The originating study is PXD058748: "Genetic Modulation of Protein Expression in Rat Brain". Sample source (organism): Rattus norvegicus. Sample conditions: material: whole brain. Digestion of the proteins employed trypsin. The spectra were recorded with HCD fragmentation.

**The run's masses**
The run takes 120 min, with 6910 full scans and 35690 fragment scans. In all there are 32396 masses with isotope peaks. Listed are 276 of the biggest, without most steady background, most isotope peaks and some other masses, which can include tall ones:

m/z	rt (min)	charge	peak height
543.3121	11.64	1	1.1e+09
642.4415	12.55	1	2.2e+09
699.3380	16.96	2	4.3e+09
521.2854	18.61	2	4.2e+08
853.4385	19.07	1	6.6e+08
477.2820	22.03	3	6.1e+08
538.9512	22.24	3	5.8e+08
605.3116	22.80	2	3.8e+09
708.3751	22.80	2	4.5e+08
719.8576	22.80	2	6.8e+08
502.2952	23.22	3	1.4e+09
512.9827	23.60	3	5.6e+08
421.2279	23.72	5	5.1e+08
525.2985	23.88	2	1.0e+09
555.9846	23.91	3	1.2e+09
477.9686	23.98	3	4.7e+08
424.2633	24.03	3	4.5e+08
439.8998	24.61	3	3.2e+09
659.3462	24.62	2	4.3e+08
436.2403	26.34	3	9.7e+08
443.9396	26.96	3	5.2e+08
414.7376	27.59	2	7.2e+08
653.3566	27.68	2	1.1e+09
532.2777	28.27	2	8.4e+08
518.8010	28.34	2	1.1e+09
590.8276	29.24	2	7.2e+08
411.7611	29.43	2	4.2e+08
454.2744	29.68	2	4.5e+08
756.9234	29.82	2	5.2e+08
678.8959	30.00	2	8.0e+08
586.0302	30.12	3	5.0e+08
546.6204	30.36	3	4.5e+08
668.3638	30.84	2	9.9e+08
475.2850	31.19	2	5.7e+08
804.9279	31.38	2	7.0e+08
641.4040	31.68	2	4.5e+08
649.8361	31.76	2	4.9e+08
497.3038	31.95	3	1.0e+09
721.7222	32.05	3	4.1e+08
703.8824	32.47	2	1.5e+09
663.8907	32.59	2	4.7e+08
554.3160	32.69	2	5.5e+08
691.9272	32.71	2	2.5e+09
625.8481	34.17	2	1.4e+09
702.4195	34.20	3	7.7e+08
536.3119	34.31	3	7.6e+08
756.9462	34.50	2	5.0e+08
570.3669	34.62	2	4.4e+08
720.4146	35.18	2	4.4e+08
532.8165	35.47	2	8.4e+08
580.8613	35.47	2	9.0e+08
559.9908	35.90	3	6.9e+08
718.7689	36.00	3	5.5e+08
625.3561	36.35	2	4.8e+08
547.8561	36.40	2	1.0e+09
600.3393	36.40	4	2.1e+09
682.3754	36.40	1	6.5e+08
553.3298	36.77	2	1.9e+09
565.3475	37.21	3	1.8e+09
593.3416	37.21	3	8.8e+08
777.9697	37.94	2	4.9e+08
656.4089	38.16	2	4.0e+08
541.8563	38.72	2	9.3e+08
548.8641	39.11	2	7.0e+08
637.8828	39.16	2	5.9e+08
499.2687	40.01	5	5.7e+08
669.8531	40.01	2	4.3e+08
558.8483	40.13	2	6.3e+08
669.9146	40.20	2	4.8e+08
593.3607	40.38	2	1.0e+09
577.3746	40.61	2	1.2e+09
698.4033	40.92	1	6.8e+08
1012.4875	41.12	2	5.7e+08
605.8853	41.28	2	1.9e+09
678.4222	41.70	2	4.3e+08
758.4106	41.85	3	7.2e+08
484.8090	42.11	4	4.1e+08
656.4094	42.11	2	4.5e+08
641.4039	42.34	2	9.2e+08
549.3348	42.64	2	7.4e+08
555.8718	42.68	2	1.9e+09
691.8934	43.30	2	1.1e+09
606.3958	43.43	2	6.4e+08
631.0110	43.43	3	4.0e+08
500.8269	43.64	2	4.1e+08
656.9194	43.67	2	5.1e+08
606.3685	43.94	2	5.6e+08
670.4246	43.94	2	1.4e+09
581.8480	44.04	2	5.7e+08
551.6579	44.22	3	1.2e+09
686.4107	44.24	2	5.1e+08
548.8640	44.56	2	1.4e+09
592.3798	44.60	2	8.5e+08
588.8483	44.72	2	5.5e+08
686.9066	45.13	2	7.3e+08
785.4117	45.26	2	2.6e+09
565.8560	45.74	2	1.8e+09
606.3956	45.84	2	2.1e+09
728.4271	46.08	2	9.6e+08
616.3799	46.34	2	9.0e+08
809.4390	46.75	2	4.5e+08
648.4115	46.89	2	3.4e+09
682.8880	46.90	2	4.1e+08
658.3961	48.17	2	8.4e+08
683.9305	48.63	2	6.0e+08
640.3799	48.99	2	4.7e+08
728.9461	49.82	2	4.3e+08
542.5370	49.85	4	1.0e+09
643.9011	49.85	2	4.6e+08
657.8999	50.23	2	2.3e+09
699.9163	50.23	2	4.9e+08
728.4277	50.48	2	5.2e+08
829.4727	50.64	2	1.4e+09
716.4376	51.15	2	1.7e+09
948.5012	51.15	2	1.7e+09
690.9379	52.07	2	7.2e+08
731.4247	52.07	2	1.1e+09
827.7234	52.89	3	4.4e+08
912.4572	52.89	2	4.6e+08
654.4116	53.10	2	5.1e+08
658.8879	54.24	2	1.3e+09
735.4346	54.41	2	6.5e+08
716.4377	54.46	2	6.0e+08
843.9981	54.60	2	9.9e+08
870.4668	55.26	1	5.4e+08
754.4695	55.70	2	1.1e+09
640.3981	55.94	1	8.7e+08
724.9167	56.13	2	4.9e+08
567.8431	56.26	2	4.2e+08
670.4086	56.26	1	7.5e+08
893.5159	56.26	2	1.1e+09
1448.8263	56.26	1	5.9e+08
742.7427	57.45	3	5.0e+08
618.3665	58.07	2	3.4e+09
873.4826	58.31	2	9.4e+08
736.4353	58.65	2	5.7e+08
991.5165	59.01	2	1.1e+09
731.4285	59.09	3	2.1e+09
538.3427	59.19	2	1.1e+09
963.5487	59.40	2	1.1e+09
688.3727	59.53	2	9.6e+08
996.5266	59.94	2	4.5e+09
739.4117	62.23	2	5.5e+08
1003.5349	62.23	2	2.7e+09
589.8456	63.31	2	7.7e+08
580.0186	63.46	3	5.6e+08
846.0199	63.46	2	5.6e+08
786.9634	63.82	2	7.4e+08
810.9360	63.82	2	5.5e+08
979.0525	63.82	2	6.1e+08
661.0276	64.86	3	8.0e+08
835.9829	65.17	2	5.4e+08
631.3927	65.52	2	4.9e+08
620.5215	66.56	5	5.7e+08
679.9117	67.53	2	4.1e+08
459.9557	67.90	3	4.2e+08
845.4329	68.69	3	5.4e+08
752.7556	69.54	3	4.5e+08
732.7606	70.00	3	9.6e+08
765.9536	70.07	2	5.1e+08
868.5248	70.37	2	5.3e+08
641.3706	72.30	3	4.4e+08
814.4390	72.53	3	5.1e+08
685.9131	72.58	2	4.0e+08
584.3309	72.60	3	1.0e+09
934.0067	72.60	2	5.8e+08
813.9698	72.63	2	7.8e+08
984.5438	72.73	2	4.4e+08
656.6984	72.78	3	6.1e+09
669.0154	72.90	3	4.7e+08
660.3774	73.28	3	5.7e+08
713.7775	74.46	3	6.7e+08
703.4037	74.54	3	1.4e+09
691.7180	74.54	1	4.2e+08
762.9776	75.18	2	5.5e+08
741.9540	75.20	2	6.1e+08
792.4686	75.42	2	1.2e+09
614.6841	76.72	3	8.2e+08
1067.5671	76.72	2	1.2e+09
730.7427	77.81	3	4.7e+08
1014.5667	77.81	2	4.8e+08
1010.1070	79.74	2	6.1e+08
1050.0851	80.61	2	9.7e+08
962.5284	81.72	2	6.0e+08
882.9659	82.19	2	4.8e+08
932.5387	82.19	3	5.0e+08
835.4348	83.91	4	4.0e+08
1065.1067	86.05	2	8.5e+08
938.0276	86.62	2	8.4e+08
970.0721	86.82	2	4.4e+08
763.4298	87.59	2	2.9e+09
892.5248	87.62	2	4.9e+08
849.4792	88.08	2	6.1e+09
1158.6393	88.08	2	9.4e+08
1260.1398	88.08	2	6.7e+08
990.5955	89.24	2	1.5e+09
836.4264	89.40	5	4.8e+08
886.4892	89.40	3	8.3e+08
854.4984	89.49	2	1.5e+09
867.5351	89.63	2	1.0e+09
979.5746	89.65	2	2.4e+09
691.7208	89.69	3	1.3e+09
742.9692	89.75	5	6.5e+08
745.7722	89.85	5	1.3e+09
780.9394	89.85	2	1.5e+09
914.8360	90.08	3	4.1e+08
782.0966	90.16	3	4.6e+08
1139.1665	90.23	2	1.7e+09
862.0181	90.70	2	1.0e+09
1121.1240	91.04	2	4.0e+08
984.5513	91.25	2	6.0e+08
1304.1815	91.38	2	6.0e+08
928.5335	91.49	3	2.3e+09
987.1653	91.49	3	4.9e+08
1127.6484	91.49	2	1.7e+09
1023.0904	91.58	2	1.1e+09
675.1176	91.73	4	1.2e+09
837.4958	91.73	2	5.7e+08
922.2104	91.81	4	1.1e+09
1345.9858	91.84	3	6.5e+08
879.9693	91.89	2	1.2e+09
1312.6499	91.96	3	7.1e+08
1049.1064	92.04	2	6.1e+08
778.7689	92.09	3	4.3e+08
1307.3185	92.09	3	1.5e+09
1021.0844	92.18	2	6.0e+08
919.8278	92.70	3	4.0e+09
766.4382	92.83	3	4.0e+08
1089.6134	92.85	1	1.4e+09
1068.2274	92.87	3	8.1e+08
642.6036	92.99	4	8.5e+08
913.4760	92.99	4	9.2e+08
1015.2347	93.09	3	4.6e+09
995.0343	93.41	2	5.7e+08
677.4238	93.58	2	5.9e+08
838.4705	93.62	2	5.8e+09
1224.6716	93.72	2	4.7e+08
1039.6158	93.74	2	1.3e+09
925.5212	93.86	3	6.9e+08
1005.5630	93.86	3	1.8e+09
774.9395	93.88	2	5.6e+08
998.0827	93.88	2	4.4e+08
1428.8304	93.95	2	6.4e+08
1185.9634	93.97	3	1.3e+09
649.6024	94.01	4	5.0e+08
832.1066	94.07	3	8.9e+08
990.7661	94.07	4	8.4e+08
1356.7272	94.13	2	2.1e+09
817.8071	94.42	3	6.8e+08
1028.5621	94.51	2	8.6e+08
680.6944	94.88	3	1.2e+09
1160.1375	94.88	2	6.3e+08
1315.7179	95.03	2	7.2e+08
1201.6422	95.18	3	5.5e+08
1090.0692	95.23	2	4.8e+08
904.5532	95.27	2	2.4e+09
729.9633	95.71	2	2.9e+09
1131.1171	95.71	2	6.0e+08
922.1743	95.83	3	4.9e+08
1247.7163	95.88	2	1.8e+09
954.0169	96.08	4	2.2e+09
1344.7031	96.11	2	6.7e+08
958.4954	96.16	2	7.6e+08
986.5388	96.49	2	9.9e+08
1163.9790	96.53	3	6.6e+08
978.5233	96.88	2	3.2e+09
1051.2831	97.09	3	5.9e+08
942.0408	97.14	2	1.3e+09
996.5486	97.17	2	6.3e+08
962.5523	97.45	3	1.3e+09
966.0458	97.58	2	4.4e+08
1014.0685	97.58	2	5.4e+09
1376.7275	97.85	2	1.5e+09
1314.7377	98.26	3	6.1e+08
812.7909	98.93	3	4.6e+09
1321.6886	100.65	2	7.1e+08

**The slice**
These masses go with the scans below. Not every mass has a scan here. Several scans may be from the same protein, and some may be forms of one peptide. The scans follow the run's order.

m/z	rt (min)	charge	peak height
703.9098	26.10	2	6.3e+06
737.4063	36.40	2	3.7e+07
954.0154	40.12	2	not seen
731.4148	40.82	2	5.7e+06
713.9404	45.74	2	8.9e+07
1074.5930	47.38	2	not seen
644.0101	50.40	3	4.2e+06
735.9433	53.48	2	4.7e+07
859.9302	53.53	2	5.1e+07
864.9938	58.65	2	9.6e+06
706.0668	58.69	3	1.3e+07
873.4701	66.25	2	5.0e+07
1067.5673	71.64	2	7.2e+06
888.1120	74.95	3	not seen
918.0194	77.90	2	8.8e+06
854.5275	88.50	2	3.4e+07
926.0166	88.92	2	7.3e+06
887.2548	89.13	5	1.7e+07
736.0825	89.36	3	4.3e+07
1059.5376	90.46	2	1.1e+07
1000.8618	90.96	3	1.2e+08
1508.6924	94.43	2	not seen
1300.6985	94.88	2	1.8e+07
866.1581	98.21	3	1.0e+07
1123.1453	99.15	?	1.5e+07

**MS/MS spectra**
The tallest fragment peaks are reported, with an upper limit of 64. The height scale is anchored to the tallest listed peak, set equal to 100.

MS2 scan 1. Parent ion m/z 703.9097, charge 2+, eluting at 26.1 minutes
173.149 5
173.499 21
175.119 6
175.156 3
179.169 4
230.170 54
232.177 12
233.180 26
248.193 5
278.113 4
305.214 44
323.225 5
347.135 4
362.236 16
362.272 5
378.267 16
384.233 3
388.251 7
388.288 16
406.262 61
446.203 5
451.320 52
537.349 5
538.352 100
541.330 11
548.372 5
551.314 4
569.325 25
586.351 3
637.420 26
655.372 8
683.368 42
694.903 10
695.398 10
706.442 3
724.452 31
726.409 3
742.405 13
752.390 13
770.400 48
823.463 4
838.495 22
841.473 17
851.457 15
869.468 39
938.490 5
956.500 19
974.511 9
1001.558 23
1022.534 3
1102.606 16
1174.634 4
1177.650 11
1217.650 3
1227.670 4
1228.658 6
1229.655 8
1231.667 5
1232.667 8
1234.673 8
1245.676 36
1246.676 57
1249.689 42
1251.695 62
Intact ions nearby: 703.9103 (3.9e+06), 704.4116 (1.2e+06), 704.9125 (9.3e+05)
Interpretation: (+304.21)-TYNSVSK(+304.21)
Certainty: very high
Peak labels: YN internal 278.113; whole tag 305.214; a_1 378.267; b_1 406.262; y_1 451.320; y_2 538.352; a_2 541.330; b_2-H2O 551.314; b_2 569.325; y_3 637.420; a_3 655.372; b_3 683.368; parent-H2O²⁺ 694.903; parent-NH3²⁺ 695.398; y_4-H2O 706.442; y_4 724.452; a_4 742.405; b_4-H2O 752.390; b_4 770.400; y_5 838.495; a_5 841.473; b_5-H2O 851.457; b_5 869.468; b_6-H2O 938.490; b_6 956.500; y_6 1001.558

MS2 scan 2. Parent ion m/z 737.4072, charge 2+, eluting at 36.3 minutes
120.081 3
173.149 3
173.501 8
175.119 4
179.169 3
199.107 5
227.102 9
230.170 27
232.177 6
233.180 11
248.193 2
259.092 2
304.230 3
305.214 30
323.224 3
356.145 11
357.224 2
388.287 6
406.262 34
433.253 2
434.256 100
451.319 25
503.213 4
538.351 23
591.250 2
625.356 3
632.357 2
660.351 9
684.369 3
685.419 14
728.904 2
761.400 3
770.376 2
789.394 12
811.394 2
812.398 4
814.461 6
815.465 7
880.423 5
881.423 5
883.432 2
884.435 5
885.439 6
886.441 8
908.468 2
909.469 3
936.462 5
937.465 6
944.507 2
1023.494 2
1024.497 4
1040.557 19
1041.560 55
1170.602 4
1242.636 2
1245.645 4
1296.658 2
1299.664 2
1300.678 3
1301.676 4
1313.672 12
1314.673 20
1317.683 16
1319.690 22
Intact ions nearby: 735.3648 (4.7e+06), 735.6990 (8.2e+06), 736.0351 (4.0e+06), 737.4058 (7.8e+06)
Interpretation: (+304.21)-EPEEFSK(+304.21)
Certainty: very high
Peak labels: imm. F 120.081; PE-CO internal 199.107; PE internal 227.102; EE internal 259.092; whole tag 305.214; PEE internal 356.145; a_1 406.262; b_1 434.256; y_1 451.319; PEEF internal 503.213; y_2 538.351; a_3 632.357; b_3 660.351; y_3 685.419; a_4 761.400; b_4 789.394; y_4 814.461; a_5 908.468; a_5+i 909.469; b_5 936.462; b_6 1023.494; y_6 1040.557

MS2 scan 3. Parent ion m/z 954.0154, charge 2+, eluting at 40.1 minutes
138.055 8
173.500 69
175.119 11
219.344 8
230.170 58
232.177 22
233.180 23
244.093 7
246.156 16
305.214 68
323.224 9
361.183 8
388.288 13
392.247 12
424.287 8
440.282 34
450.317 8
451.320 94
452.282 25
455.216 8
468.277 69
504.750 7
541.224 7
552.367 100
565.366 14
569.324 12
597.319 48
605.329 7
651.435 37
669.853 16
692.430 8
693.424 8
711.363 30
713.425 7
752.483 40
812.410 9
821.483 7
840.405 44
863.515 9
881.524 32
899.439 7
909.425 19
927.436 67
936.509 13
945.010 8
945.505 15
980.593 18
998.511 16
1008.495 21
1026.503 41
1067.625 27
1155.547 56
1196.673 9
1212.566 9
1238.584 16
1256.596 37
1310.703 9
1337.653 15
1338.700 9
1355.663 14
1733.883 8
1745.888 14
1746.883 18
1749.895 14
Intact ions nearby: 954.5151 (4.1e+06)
Interpretation: (+304.21)-YENESVETVTK(+304.21)
Certainty: very high
Peak labels: EN internal 244.093; whole tag 305.214; a_1 440.282; y_1 451.320; b_1 468.277; y_2 552.367; a_2 569.324; b_2 597.319; y_3 651.435; b_3 711.363; y_4 752.483; a_4 812.410; b_4 840.405; y_5-H2O 863.515; y_5 881.524; a_5 899.439; b_5-H2O 909.425; b_5 927.436; parent-H2O²⁺ 945.010; parent-NH3²⁺ 945.505; y_6 980.593; a_6 998.511; b_6-H2O 1008.495; b_6 1026.503; y_7 1067.625; b_7 1155.547; y_8 1196.673; b_8-H2O 1238.584; b_8 1256.596; y_9 1310.703; b_9-H2O 1337.653; b_9 1355.663

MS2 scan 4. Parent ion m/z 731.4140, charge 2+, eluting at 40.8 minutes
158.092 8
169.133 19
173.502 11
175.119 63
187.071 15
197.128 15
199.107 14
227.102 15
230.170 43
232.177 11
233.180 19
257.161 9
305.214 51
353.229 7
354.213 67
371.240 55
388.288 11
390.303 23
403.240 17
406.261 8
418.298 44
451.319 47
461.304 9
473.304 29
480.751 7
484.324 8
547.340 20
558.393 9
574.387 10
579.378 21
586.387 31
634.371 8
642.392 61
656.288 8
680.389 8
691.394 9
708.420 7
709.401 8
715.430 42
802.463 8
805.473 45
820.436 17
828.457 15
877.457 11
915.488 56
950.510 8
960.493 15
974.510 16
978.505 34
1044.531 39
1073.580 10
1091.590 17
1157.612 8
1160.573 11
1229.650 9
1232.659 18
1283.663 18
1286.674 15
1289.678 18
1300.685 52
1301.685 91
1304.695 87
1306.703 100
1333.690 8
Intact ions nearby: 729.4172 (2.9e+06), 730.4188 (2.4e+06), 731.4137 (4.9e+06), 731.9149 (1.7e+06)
Interpretation: (+304.21)-IESGEGTIPVR
Certainty: very high
Peak labels: y_1-NH3 158.092; y_1 175.119; y_2-NH3 257.161; whole tag 305.214; y_3-H2O 353.229; y_3-NH3 354.213; y_3 371.240; a_1 390.303; b_1 418.298; y_4 484.324; b_2 547.340; b_3 634.371; y_6 642.392; b_4 691.394; b_5 820.436; y_8 828.457; b_6 877.457; y_9 915.488; a_7 950.510; b_7-H2O 960.493; b_7 978.505; y_10 1044.531; b_8-H2O 1073.580; b_8 1091.590

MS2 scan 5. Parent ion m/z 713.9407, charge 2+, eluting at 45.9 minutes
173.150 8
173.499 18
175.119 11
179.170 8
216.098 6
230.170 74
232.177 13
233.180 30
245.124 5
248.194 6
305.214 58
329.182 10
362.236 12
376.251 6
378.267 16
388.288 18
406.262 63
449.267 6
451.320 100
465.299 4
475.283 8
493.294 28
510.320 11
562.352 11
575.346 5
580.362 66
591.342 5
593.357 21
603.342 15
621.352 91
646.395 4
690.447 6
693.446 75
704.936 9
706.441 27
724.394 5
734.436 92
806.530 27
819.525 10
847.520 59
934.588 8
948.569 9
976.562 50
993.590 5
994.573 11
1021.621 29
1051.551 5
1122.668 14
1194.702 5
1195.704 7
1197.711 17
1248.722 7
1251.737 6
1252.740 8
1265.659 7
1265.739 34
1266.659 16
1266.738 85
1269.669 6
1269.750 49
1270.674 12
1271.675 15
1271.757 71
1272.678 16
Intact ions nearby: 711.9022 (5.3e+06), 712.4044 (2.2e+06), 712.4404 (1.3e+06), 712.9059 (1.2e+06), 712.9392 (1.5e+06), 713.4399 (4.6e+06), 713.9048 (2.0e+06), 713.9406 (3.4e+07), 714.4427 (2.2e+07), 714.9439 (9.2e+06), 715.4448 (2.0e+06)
Interpretation: (+304.21)-TSQLLEK(+304.21)
Certainty: very high
Peak labels: SQ internal 216.098; whole tag 305.214; SQL internal 329.182; a_1 378.267; b_1 406.262; y_1 451.320; a_2 465.299; b_2-H2O 475.283; b_2 493.294; y_2-H2O 562.352; y_2 580.362; a_3 593.357; b_3-H2O 603.342; b_3 621.352; y_3 693.446; parent-H2O²⁺ 704.936; a_4 706.441; b_4 734.436; y_4 806.530; a_5 819.525; b_5 847.520; y_5 934.588; a_6 948.569; b_6 976.562; y_6 1021.621

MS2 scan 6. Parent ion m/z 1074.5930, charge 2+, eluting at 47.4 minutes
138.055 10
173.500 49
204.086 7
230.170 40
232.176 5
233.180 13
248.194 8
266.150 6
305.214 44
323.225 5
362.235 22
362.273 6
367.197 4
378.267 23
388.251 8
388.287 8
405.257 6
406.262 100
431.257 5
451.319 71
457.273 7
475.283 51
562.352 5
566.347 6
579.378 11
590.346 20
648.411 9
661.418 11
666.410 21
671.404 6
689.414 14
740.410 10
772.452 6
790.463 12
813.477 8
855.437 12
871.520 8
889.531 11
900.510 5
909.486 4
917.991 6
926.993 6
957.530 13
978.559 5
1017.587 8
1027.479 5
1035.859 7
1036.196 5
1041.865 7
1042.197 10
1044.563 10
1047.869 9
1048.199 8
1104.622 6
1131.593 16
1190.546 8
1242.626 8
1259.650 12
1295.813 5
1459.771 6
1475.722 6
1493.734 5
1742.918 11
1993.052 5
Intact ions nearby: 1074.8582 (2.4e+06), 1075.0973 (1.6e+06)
Interpretation: (+304.21)-TPSVTVQSSGSFSQK(+304.21)
Certainty: very high
Peak labels: whole tag 305.214; a_1 378.267; b_1 406.262; y_1 451.319; a_3 562.352; y_2 579.378; b_3 590.346; a_4 661.418; y_3 666.410; b_4-H2O 671.404; b_4 689.414; b_5-H2O 772.452; b_5 790.463; y_4 813.477; b_6-H2O 871.520; b_6 889.531; y_5 900.510; y_6 957.530; b_7 1017.587; y_7 1044.563; b_8 1104.622; y_8 1131.593; y_9-NH3 1242.626; y_9 1259.650; y_11 1459.771; y_14 1742.918

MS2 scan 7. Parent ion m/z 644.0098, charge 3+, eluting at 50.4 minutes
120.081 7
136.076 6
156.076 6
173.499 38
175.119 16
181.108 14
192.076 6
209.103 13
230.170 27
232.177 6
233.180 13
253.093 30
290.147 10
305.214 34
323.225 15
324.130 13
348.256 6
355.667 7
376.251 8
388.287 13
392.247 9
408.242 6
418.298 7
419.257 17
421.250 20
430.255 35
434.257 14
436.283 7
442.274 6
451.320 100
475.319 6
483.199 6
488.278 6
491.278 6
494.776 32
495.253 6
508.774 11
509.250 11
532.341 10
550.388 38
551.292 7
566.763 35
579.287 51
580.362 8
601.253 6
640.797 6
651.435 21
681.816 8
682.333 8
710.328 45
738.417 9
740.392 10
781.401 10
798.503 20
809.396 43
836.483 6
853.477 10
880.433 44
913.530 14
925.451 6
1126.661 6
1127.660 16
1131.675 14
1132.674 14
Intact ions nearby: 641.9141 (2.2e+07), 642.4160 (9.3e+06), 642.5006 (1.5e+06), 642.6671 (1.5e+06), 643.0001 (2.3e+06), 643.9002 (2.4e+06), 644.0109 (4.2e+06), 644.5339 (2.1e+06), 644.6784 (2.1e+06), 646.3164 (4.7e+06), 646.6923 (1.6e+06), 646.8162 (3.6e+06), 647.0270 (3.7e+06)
Interpretation: (+304.21)-NC(+57.02)MVAHDFTVK(+304.21)
Certainty: very high
Peak labels: imm. F 120.081; AH-CO internal 181.108; AH internal 209.103; HD internal 253.093; whole tag 305.214; AHD internal 324.130; b_1 419.257; y_1 451.320; b_6²⁺ 509.250; y_2 550.388; a_2 551.292; b_7²⁺ 566.763; b_2 579.287; y_3 651.435; b_9-H2O²⁺ 681.816; a_3 682.333; b_3 710.328; a_4 781.401; y_4 798.503; b_4 809.396; b_5 880.433; y_5 913.530

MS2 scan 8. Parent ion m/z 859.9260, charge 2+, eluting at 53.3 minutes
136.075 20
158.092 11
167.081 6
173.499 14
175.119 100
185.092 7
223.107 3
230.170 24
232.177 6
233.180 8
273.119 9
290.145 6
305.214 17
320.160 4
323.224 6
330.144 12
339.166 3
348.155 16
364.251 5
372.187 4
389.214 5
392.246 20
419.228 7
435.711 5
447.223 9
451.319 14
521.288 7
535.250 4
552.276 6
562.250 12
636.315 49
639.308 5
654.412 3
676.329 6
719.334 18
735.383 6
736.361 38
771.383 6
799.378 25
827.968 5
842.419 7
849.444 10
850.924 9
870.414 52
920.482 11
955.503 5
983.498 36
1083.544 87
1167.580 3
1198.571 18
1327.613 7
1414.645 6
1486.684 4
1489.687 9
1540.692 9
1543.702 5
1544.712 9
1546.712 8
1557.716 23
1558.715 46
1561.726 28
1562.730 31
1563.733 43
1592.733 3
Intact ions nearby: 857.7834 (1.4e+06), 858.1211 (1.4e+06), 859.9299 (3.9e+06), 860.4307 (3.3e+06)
Interpretation: (+304.21)-SEDYALPSYVDR
Certainty: high
Peak labels: imm. Y 136.075; y_1-NH3 158.092; PS-H2O internal 167.081; y_1 175.119; PS internal 185.092; y_2-NH3 273.119; y_2 290.145; whole tag 305.214; PSY-H2O internal 330.144; PSY internal 348.155; a_1 364.251; y_3-NH3 372.187; y_3 389.214; b_1 392.246; PSYV internal 447.223; b_2 521.288; y_4-NH3 535.250; y_4 552.276; PSYVD internal 562.250; b_3 636.315; y_5 639.308; y_6-NH3 719.334; y_6 736.361; a_4 771.383; b_4 799.378; a_5 842.419; y_7 849.444; parent-H2O²⁺ 850.924; b_5 870.414; y_8 920.482; a_6 955.503; b_6 983.498; y_9 1083.544; b_8 1167.580; y_10 1198.571; y_11 1327.613

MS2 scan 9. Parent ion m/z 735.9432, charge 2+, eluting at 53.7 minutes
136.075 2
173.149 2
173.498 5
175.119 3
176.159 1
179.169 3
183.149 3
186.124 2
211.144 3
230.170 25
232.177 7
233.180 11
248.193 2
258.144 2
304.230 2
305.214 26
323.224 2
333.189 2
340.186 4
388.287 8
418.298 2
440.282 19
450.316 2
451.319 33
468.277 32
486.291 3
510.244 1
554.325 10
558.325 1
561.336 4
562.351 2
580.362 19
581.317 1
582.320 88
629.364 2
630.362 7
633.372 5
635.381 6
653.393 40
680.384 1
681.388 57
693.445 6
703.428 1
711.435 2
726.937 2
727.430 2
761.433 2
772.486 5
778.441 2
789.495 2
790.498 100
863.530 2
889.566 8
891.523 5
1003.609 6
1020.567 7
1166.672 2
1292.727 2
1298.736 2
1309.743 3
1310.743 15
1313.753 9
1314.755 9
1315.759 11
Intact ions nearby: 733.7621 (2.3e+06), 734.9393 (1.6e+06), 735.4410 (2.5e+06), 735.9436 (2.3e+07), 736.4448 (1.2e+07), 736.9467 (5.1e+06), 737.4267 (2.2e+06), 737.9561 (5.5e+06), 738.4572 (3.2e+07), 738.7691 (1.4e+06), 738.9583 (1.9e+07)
Interpretation: (+304.21)-YNVPLEK(+304.21)
Certainty: very high
Peak labels: imm. Y 136.075; PL-CO internal 183.149; PL internal 211.144; whole tag 305.214; PLE internal 340.186; a_1 440.282; y_1 451.319; b_1 468.277; a_2 554.325; y_2-H2O 562.351; y_2 580.362; b_2 582.320; a_3 653.393; b_3 681.388; y_3 693.445; parent-H2O²⁺ 726.937; parent-NH3²⁺ 727.430; y_4-H2O 772.486; b_4 778.441; y_4 790.498; a_5 863.530; y_5 889.566; b_5 891.523; y_6 1003.609; b_6 1020.567

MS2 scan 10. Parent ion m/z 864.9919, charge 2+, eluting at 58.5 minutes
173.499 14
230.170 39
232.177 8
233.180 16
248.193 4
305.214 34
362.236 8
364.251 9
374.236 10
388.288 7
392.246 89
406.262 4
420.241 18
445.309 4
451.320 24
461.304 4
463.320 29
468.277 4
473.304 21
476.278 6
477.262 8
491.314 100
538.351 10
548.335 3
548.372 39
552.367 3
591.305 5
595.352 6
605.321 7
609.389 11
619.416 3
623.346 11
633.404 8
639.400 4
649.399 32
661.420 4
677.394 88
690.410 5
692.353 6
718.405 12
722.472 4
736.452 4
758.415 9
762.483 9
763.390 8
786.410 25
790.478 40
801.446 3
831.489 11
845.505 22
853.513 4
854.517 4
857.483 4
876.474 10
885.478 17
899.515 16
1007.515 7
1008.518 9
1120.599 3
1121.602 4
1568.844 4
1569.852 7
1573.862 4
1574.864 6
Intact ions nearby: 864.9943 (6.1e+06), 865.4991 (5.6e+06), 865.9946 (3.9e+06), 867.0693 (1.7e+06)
Interpretation: (+304.21)-DGNTALMIASK(+304.21)
Certainty: very high
Peak labels: whole tag 305.214; a_1 392.246; b_1 420.241; y_1 451.320; b_2 477.262; y_2 538.351; b_3 591.305; y_3 609.389; b_4 692.353; y_4 722.472; b_5 763.390; y_5 853.513; b_6 876.474; b_7 1007.515; b_8 1120.599; b_8+i 1121.602

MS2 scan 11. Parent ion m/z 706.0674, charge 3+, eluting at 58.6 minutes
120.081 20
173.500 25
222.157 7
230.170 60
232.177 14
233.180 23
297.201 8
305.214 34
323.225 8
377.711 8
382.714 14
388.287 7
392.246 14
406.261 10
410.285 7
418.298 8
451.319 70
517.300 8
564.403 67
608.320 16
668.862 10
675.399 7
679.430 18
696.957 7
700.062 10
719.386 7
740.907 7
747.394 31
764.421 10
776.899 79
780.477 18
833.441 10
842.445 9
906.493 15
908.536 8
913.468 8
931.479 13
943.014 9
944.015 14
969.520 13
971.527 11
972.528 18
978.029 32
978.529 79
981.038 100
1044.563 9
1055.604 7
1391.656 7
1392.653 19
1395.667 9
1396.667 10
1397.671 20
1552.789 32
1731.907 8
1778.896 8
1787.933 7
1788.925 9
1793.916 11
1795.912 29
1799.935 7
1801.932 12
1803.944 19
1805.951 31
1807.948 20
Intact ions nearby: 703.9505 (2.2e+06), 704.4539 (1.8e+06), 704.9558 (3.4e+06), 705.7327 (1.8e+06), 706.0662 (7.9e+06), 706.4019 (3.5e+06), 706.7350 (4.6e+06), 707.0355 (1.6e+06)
Interpretation: (+304.21)-SSERPSLFQTDLK(+304.21)
Certainty: very high
Peak labels: imm. F 120.081; whole tag 305.214; b_4²⁺ 382.714; b_1 392.246; y_1 451.319; y_2 564.403; b_3 608.320; b_9²⁺ 668.862; y_3 679.430; parent-H2O³⁺ 700.062; b_10²⁺ 719.386; b_4-NH3 747.394; b_4 764.421; b_11²⁺ 776.899; y_4 780.477; b_12²⁺ 833.441; y_5 908.536; b_6-NH3 931.479; b_7-NH3 1044.563; y_6 1055.604; b_11 1552.789

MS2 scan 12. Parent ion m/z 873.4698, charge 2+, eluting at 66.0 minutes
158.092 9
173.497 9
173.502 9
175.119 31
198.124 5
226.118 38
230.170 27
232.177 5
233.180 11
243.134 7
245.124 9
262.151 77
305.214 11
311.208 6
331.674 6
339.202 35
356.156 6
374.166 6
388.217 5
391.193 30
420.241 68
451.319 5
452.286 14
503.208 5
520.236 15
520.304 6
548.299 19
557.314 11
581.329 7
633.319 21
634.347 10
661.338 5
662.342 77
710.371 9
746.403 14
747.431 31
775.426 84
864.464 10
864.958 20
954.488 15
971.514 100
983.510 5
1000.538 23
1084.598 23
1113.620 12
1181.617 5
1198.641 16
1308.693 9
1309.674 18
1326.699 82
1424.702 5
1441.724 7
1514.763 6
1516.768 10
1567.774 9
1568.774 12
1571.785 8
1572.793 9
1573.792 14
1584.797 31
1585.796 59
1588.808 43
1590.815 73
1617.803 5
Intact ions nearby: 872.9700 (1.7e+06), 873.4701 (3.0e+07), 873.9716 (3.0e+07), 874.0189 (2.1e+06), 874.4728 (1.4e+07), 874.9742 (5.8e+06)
Interpretation: (+304.21)-DQNLPQILEESR
Certainty: very high
Peak labels: y_1-NH3 158.092; y_1 175.119; PQ-CO internal 198.124; PQ internal 226.118; LE internal 243.134; y_2-NH3 245.124; y_2 262.151; whole tag 305.214; LPQ internal 339.202; y_3-NH3 374.166; y_3 391.193; b_1 420.241; LPQI internal 452.286; y_4-NH3 503.208; y_4 520.236; a_2 520.304; b_2 548.299; PQILE internal 581.329; y_5 633.319; a_3 634.347; b_3 662.342; PQILEE internal 710.371; y_6 746.403; a_4 747.431; b_4 775.426; parent-H2O²⁺ 864.464; parent-NH3²⁺ 864.958; y_8-NH3 954.488; y_8 971.514; b_6-NH3 983.510; b_6 1000.538; y_9 1084.598; b_7 1113.620; y_10-NH3 1181.617; y_10 1198.641; y_11-H2O 1308.693; y_11-NH3 1309.674; y_11 1326.699

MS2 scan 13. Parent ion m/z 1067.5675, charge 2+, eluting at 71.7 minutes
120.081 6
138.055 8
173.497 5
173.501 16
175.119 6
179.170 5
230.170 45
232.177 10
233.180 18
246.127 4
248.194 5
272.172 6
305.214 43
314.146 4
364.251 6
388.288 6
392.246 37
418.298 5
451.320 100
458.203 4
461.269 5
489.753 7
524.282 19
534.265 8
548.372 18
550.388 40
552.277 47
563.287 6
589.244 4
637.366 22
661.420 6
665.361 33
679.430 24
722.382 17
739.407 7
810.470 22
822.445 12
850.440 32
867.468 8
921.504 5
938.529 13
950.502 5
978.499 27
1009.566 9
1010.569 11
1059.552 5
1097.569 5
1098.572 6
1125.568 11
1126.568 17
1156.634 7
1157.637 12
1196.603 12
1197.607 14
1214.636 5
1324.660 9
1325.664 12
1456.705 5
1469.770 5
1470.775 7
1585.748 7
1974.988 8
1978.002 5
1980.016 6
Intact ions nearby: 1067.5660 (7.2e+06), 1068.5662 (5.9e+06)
Interpretation: (+304.21)-SC(+57.02)IGQQFAQMEVK(+304.21)
Certainty: very high
Peak labels: imm. F 120.081; whole tag 305.214; GQQ internal 314.146; a_1 364.251; b_1 392.246; y_1 451.320; a_2 524.282; b_2-H2O 534.265; y_2 550.388; b_2 552.277; a_3 637.366; y_3-H2O 661.420; b_3 665.361; y_3 679.430; b_4 722.382; y_4 810.470; a_5 822.445; b_5 850.440; y_5-NH3 921.504; y_5 938.529; a_6 950.502; b_6 978.499; y_6 1009.566; y_6+i 1010.569; a_7 1097.569; a_7+i 1098.572; b_7 1125.568; y_7 1156.634; b_8 1196.603; b_8+i 1197.607; b_9 1324.660; b_9+i 1325.664; y_10 1469.770; y_10+i 1470.775

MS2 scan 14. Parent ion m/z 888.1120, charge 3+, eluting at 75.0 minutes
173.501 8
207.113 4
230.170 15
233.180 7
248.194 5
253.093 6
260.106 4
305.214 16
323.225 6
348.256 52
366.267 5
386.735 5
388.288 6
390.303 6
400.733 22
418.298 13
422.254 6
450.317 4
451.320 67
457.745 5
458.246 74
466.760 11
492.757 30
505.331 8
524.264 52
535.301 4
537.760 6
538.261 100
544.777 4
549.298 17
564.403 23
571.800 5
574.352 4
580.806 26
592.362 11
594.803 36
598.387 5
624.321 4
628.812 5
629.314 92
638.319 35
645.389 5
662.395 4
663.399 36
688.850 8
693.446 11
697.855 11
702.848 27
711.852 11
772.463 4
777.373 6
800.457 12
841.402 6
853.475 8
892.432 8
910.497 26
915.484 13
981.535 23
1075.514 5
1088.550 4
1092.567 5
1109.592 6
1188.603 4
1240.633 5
Interpretation: (+304.21)-ISSAHDC(+57.02)ISFMQAGC(+57.02)ELK(+304.21)
Certainty: very high
Peak labels: HD internal 253.093; MQ internal 260.106; whole tag 305.214; a_1 390.303; b_5²⁺ 400.733; b_1 418.298; y_1 451.320; b_6²⁺ 458.246; b_2 505.331; b_7²⁺ 538.261; y_2 564.403; b_3-H2O 574.352; b_3 592.362; b_8²⁺ 594.803; b_9-H2O²⁺ 629.314; b_9²⁺ 638.319; b_4-H2O 645.389; b_4 663.399; y_3 693.446; b_10-H2O²⁺ 702.848; b_10²⁺ 711.852; a_5 772.463; b_11²⁺ 777.373; b_5 800.457; b_12²⁺ 841.402; y_4 853.475; y_5 910.497; b_6 915.484; y_6 981.535; b_7 1075.514; y_7-NH3 1092.567; y_7 1109.592; b_8 1188.603; y_8 1240.633

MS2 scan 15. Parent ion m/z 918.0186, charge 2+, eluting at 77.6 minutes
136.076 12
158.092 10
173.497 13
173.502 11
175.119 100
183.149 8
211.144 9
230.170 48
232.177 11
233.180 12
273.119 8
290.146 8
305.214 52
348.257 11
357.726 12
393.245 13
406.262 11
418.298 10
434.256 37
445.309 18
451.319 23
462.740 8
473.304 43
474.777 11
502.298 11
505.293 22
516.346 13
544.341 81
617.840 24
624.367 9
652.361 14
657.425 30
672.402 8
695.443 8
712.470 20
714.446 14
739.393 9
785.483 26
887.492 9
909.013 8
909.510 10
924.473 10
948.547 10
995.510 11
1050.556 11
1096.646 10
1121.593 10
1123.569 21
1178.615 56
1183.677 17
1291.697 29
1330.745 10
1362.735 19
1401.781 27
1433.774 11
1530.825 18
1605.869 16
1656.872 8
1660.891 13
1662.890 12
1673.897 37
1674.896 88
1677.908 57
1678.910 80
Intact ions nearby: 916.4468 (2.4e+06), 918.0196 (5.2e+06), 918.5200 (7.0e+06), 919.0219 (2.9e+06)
Interpretation: (+304.21)-EAFSGQAQPLLTLR
Certainty: very high
Peak labels: y_1-NH3 158.092; y_1 175.119; SGQ internal 273.119; whole tag 305.214; a_1 406.262; b_1 434.256; b_2 505.293; a_3 624.367; b_3 652.361; y_6-NH3 695.443; y_6 712.470; b_4 739.393; parent-H2O²⁺ 909.013; parent-NH3²⁺ 909.510; b_6 924.473; b_7 995.510; y_10 1096.646; b_8 1123.569; y_11 1183.677; y_12 1330.745; y_13 1401.781

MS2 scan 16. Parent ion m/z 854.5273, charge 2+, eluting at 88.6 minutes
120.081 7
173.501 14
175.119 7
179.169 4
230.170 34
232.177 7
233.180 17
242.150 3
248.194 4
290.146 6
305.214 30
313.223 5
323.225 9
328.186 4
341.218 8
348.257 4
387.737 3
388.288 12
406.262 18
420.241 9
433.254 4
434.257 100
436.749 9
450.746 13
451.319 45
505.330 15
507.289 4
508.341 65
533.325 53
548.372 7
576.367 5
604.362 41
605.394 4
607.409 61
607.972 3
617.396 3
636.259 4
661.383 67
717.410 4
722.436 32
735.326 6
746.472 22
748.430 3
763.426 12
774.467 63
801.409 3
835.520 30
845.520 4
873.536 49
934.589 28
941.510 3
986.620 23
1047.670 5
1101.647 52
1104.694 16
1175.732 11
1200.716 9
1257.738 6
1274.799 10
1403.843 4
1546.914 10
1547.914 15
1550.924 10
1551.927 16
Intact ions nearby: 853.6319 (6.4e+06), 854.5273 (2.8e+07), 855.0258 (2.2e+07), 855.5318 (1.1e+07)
Interpretation: (+304.21)-EVAGIVLDVGK(+304.21)
Certainty: very high
Peak labels: AGI internal 242.150; whole tag 305.214; VLD internal 328.186; VAGI internal 341.218; a_1 406.262; b_1 434.257; y_1 451.319; a_2 505.330; y_2 508.341; b_2 533.325; a_3 576.367; b_3 604.362; y_3 607.409; b_4 661.383; y_4 722.436; a_5 746.472; b_5 774.467; y_5 835.520; parent-H2O²⁺ 845.520; b_6 873.536; y_6 934.589; b_7 986.620; y_7 1047.670; b_8 1101.647; y_8 1104.694; y_9 1175.732; b_9 1200.716; b_10 1257.738; y_10 1274.799

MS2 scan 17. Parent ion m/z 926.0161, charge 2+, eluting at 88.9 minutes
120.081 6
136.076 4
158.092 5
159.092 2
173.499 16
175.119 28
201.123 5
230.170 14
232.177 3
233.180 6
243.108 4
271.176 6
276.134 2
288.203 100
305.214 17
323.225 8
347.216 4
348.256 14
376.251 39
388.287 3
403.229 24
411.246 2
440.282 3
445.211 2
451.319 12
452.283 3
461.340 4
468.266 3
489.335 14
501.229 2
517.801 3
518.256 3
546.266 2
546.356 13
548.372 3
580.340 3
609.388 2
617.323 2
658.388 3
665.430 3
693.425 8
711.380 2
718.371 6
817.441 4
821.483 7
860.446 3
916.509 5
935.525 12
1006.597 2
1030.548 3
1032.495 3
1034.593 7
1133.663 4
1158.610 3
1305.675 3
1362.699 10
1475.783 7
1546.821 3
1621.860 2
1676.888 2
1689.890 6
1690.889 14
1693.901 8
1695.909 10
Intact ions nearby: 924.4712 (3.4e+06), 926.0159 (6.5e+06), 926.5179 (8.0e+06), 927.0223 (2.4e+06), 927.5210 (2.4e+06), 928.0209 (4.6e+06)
Interpretation: (+304.21)-ALGFQNVVTVDDLR
Certainty: very high
Peak labels: imm. F 120.081; y_1-NH3 158.092; y_1 175.119; VT internal 201.123; QN internal 243.108; y_2-NH3 271.176; FQ internal 276.134; y_2 288.203; whole tag 305.214; a_1 348.256; b_1 376.251; y_3 403.229; a_2 461.340; b_2 489.335; y_4-NH3 501.229; y_4 518.256; b_3 546.356; y_5 617.323; a_4 665.430; b_4 693.425; y_6 718.371; y_7 817.441; b_5 821.483; y_8 916.509; b_6 935.525; a_7 1006.597; y_9 1030.548; b_7 1034.593; b_8 1133.663; y_10 1158.610; y_11 1305.675; y_12 1362.699; y_13 1475.783

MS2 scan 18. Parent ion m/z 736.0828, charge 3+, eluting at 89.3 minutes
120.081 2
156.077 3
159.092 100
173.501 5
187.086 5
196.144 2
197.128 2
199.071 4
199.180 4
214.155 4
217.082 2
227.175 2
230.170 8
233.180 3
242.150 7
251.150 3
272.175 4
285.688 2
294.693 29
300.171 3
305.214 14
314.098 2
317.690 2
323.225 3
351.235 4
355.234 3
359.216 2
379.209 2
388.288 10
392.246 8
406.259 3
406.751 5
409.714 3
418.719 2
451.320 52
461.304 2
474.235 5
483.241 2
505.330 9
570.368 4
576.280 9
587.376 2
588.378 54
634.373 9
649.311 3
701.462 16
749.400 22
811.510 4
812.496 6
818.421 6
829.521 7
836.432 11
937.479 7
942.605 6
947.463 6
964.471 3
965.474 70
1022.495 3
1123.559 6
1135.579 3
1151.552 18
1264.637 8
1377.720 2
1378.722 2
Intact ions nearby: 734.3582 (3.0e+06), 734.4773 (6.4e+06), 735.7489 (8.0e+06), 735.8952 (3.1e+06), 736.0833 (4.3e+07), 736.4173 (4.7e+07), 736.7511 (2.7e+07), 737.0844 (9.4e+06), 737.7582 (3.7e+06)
Interpretation: (+304.21)-SLEDSEWLIQIHK(+304.21)
Certainty: very high
Peak labels: imm. W 159.092; SE-H2O internal 199.071; LI-CO internal 199.180; IQ-CO internal 214.155; SE internal 217.082; LI internal 227.175; IQ internal 242.150; IH internal 251.150; WL-CO internal 272.175; y_2²⁺ 294.693; WL internal 300.171; whole tag 305.214; y_3²⁺ 351.235; LIQ internal 355.234; QIH internal 379.209; b_1 392.246; y_4-NH3²⁺ 406.751; y_1 451.320; b_2 505.330; y_2-H2O 570.368; y_2 588.378; b_3 634.373; y_3 701.462; b_4 749.400; y_4-H2O 811.510; y_4-NH3 812.496; b_5-H2O 818.421; y_4 829.521; b_5 836.432; a_6 937.479; y_5 942.605; b_6-H2O 947.463; b_6 965.474; a_7 1123.559; b_7 1151.552; b_8 1264.637; b_9 1377.720; b_9+i 1378.722

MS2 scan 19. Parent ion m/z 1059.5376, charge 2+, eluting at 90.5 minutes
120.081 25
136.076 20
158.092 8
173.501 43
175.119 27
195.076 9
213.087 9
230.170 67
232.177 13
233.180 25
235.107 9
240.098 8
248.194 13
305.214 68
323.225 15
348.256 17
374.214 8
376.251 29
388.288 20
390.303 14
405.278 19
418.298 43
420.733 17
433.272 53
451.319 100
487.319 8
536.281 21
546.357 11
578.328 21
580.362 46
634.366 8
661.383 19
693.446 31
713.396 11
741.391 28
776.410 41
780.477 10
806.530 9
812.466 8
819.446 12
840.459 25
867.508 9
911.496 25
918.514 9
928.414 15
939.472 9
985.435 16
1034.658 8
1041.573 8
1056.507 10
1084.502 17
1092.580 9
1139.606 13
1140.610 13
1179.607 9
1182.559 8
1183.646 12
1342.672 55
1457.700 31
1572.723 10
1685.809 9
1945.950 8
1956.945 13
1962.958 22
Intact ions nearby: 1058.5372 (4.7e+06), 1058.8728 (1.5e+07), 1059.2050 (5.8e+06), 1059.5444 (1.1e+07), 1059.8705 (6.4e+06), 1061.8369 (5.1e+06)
Interpretation: (+304.21)-QLDDYSSSVANFLQAR
Certainty: very high
Peak labels: imm. F 120.081; imm. Y 136.076; y_1-NH3 158.092; y_1 175.119; whole tag 305.214; y_3 374.214; a_1 405.278; b_1 433.272; b_2 546.357; y_5 634.366; b_3 661.383; b_4 776.410; y_7 819.446; y_8 918.514; b_5 939.472; y_10 1092.580; y_11 1179.607; b_8-H2O 1182.559; y_12 1342.672; y_13 1457.700; y_14 1572.723; y_15 1685.809

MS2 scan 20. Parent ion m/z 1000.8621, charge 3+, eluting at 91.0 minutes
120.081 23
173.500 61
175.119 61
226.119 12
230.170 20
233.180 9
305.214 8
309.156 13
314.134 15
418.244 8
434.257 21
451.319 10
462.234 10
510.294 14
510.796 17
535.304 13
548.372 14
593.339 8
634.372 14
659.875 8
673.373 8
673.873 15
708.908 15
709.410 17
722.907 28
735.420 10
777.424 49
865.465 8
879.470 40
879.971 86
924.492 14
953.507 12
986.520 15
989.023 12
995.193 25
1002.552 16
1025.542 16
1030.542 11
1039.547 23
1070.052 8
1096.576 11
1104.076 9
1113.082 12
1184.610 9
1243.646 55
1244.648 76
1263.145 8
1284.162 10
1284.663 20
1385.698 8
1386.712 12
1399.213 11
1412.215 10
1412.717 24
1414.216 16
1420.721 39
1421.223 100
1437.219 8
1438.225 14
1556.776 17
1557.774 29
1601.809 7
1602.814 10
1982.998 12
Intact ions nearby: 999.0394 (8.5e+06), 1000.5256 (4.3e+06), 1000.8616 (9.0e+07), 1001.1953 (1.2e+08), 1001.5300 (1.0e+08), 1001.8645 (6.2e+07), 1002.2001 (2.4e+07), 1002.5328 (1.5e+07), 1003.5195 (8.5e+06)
Interpretation: (+304.21)-ETVTQRPGATVPTDFATFPSSAFLR
Certainty: very high
Peak labels: imm. F 120.081; y_1 175.119; PGA internal 226.119; whole tag 305.214; PTD internal 314.134; y_3-NH3 418.244; b_1 434.257; b_6²⁺ 510.294; b_6²⁺+i 510.796; b_2 535.304; y_5 593.339; b_3 634.372; b_10²⁺ 673.373; b_11²⁺ 722.907; b_4 735.420; y_7 777.424; b_14²⁺ 879.470; y_8 924.492; parent-NH3³⁺ 995.193; b_6-NH3 1002.552; y_9 1025.542; b_17-NH3²⁺ 1030.542; y_10 1096.576; b_18-NH3²⁺ 1104.076; y_11 1243.646; y_11+i 1244.648; y_24²⁺ 1284.162; y_24²⁺+i 1284.663; y_14 1556.776; y_14+i 1557.774

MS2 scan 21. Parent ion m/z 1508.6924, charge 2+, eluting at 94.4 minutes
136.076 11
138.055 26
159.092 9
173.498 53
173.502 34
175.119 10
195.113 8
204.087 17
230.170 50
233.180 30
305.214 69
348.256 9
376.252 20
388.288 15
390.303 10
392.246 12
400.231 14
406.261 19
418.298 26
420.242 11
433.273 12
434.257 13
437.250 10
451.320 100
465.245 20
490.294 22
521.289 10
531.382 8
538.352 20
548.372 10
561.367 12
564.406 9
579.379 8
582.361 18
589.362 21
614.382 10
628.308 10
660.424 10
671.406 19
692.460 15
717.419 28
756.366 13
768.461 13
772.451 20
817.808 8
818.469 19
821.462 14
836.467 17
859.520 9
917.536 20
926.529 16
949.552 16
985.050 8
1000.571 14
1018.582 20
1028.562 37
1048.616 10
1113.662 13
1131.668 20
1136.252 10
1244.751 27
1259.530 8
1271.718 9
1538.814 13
Interpretation: (+304.21)-C(+57.02)YQSWDDFIC(+57.02)YC(+57.02)ELTGYK(+304.21)
Certainty: high
Peak labels: imm. Y 136.076; imm. W 159.092; whole tag 305.214; a_1 437.250; y_1 451.320; b_1 465.245; y_2 614.382; b_2 628.308; y_3 671.406; b_3 756.366; y_4 772.451; b_7 1259.530

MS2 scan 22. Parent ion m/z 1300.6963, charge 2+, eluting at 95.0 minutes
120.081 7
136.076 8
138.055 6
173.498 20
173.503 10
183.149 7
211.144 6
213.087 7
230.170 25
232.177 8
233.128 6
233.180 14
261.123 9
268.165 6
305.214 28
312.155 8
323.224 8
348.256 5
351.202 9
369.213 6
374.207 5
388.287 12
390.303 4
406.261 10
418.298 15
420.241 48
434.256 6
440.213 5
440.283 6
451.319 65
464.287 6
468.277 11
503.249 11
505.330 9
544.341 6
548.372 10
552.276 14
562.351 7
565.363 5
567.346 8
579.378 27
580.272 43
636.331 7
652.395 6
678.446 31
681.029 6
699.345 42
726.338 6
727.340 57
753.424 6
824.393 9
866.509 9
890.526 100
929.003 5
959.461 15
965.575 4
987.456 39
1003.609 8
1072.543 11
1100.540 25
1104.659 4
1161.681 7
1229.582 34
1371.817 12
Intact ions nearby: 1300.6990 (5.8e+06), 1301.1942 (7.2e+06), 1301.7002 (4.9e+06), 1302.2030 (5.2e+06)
Interpretation: (+304.21)-DC(+57.02)FPYLEPLGTIPDVQK(+304.21)
Certainty: very high
Peak labels: imm. F 120.081; imm. Y 136.076; PL-CO internal 183.149; PL internal 211.144; PD internal 213.087; PY-CO internal 233.128; PY internal 261.123; PLG internal 268.165; whole tag 305.214; PDV internal 312.155; PLGT internal 369.213; PYL internal 374.207; b_1 420.241; PDVQ internal 440.213; y_1 451.319; PYLE internal 503.249; a_2 552.276; y_2-NH3 562.351; y_2 579.378; b_2 580.272; y_3 678.446; a_3 699.345; b_3 727.340; b_4 824.393; y_5 890.526; a_5 959.461; b_5 987.456; y_6 1003.609; a_6 1072.543; b_6 1100.540; y_7 1104.659; y_8 1161.681; b_7 1229.582; y_10 1371.817

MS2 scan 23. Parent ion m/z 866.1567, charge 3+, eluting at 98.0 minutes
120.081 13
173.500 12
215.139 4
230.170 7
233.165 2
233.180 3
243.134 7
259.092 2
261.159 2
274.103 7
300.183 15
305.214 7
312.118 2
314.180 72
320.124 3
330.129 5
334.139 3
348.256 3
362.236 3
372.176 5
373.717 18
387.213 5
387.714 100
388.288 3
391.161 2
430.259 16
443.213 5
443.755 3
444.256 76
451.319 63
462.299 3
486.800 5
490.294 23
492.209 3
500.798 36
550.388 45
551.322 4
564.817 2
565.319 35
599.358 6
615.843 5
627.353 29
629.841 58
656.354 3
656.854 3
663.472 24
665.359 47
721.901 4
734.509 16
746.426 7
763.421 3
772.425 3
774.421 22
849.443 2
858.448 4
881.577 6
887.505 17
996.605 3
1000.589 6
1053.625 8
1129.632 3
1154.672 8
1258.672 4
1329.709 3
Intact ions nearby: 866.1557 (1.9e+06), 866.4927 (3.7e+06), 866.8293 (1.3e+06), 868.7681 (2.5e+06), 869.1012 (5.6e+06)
Interpretation: (+304.21)-GQHFILEEAITGDFALVK(+304.21)
Certainty: very high
Peak labels: imm. F 120.081; IT internal 215.139; FI-CO internal 233.165; LE internal 243.134; EE internal 259.092; FI internal 261.159; TGD internal 274.103; whole tag 305.214; EEA-H2O internal 312.118; b_3²⁺ 314.180; GDF internal 320.124; EEA internal 330.129; DFA internal 334.139; b_1 362.236; LEE internal 372.176; b_4²⁺ 387.714; GDFA internal 391.161; LEEA internal 443.213; b_5²⁺ 444.256; y_1 451.319; a_2 462.299; b_2 490.294; b_6²⁺ 500.798; y_2 550.388; b_7²⁺ 565.319; a_3 599.358; b_3 627.353; b_8²⁺ 629.841; b_9-H2O²⁺ 656.354; b_9-H2O²⁺+i 656.854; y_3 663.472; b_9²⁺ 665.359; b_10²⁺ 721.901; y_4 734.509; a_4 746.426; b_11-H2O²⁺ 763.421; b_11²⁺ 772.425; b_4 774.421; b_13-H2O²⁺ 849.443; b_13²⁺ 858.448; y_5 881.577; b_5 887.505; y_6 996.605; b_6 1000.589; y_7 1053.625; b_7 1129.632; y_8 1154.672; b_8 1258.672; b_9 1329.709

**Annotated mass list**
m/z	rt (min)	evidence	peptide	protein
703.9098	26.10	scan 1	(+304.21)-TYNSVSK(+304.21)	Gabra3
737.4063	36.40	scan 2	(+304.21)-EPEEFSK(+304.21)	Fsd1l
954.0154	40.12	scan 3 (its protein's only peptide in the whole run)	(+304.21)-YENESVETVTK(+304.21)	Krt222 (rests on one peptide)
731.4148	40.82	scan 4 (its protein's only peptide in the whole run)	(+304.21)-IESGEGTIPVR	Adarb1 (rests on one peptide)
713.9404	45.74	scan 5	(+304.21)-TSQLLEK(+304.21)	Dctn1
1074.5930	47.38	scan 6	(+304.21)-TPSVTVQSSGSFSQK(+304.21)	A1i3 (or a close relative)
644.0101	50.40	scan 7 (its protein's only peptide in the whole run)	(+304.21)-NC(+57.02)MVAHDFTVK(+304.21)	Insr (rests on one peptide)
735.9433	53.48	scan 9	(+304.21)-YNVPLEK(+304.21)	A1i3
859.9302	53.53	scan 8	(+304.21)-SEDYALPSYVDR	Cox4i1
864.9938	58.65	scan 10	(+304.21)-DGNTALMIASK(+304.21)	Kidins220
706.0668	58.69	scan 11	(+304.21)-SSERPSLFQTDLK(+304.21)	Kidins220
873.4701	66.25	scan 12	(+304.21)-DQNLPQILEESR	Cntnap1
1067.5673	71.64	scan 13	(+304.21)-SC(+57.02)IGQQFAQMEVK(+304.21)	Cholesterol 24-hydroxylase (A6KBG0)
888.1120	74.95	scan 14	(+304.21)-ISSAHDC(+57.02)ISFMQAGC(+57.02)ELK(+304.21)	Plcl1
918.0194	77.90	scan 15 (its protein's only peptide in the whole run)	(+304.21)-EAFSGQAQPLLTLR	Tbc1d5 (rests on one peptide)
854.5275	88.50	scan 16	(+304.21)-EVAGIVLDVGK(+304.21)	Cryzl1
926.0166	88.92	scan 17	(+304.21)-ALGFQNVVTVDDLR	Hdhd5
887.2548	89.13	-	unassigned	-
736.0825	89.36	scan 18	(+304.21)-SLEDSEWLIQIHK(+304.21)	Sbf1
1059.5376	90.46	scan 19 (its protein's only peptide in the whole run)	(+304.21)-QLDDYSSSVANFLQAR	Slc27a4 (rests on one peptide)
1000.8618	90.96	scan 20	(+304.21)-ETVTQRPGATVPTDFATFPSSAFLR	Dctn1
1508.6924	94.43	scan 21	(+304.21)-C(+57.02)YQSWDDFIC(+57.02)YC(+57.02)ELTGYK(+304.21)	Cntnap1
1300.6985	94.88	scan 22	(+304.21)-DC(+57.02)FPYLEPLGTIPDVQK(+304.21)	Plcl1
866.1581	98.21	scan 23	(+304.21)-GQHFILEEAITGDFALVK(+304.21)	Oxct1
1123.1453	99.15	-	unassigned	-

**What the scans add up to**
- Scans 5 and 20: 2 peptides of Dynactin subunit 1 (Dctn1, P28023). These scans cover residues 1154-1160 and 1211-1235 of its 1280 residues.
- Scans 6 and 9: 2 peptides of Alpha-1-inhibitor 3 (A1i3, P14046). These scans cover residues 1278-1292 and 1333-1339 of its 1477 residues. 1 of the peptides could also come from a close relative.
- Scans 10 and 11: 2 peptides of Kinase D-interacting substrate of 220 kDa (Kidins220, Q9EQG6). These scans cover residues 235-245 and 1488-1500 of its 1762 residues.
- Scans 12 and 21: 2 peptides of Contactin-associated protein 1 (Cntnap1, P97846). These scans cover residues 556-573 and 1368-1379 of its 1381 residues.
- Scans 14 and 22: 2 peptides of Inactive phospholipase C-like protein 1 (Plcl1, Q62688). These scans cover residues 106-123 and 950-966 of its 1096 residues.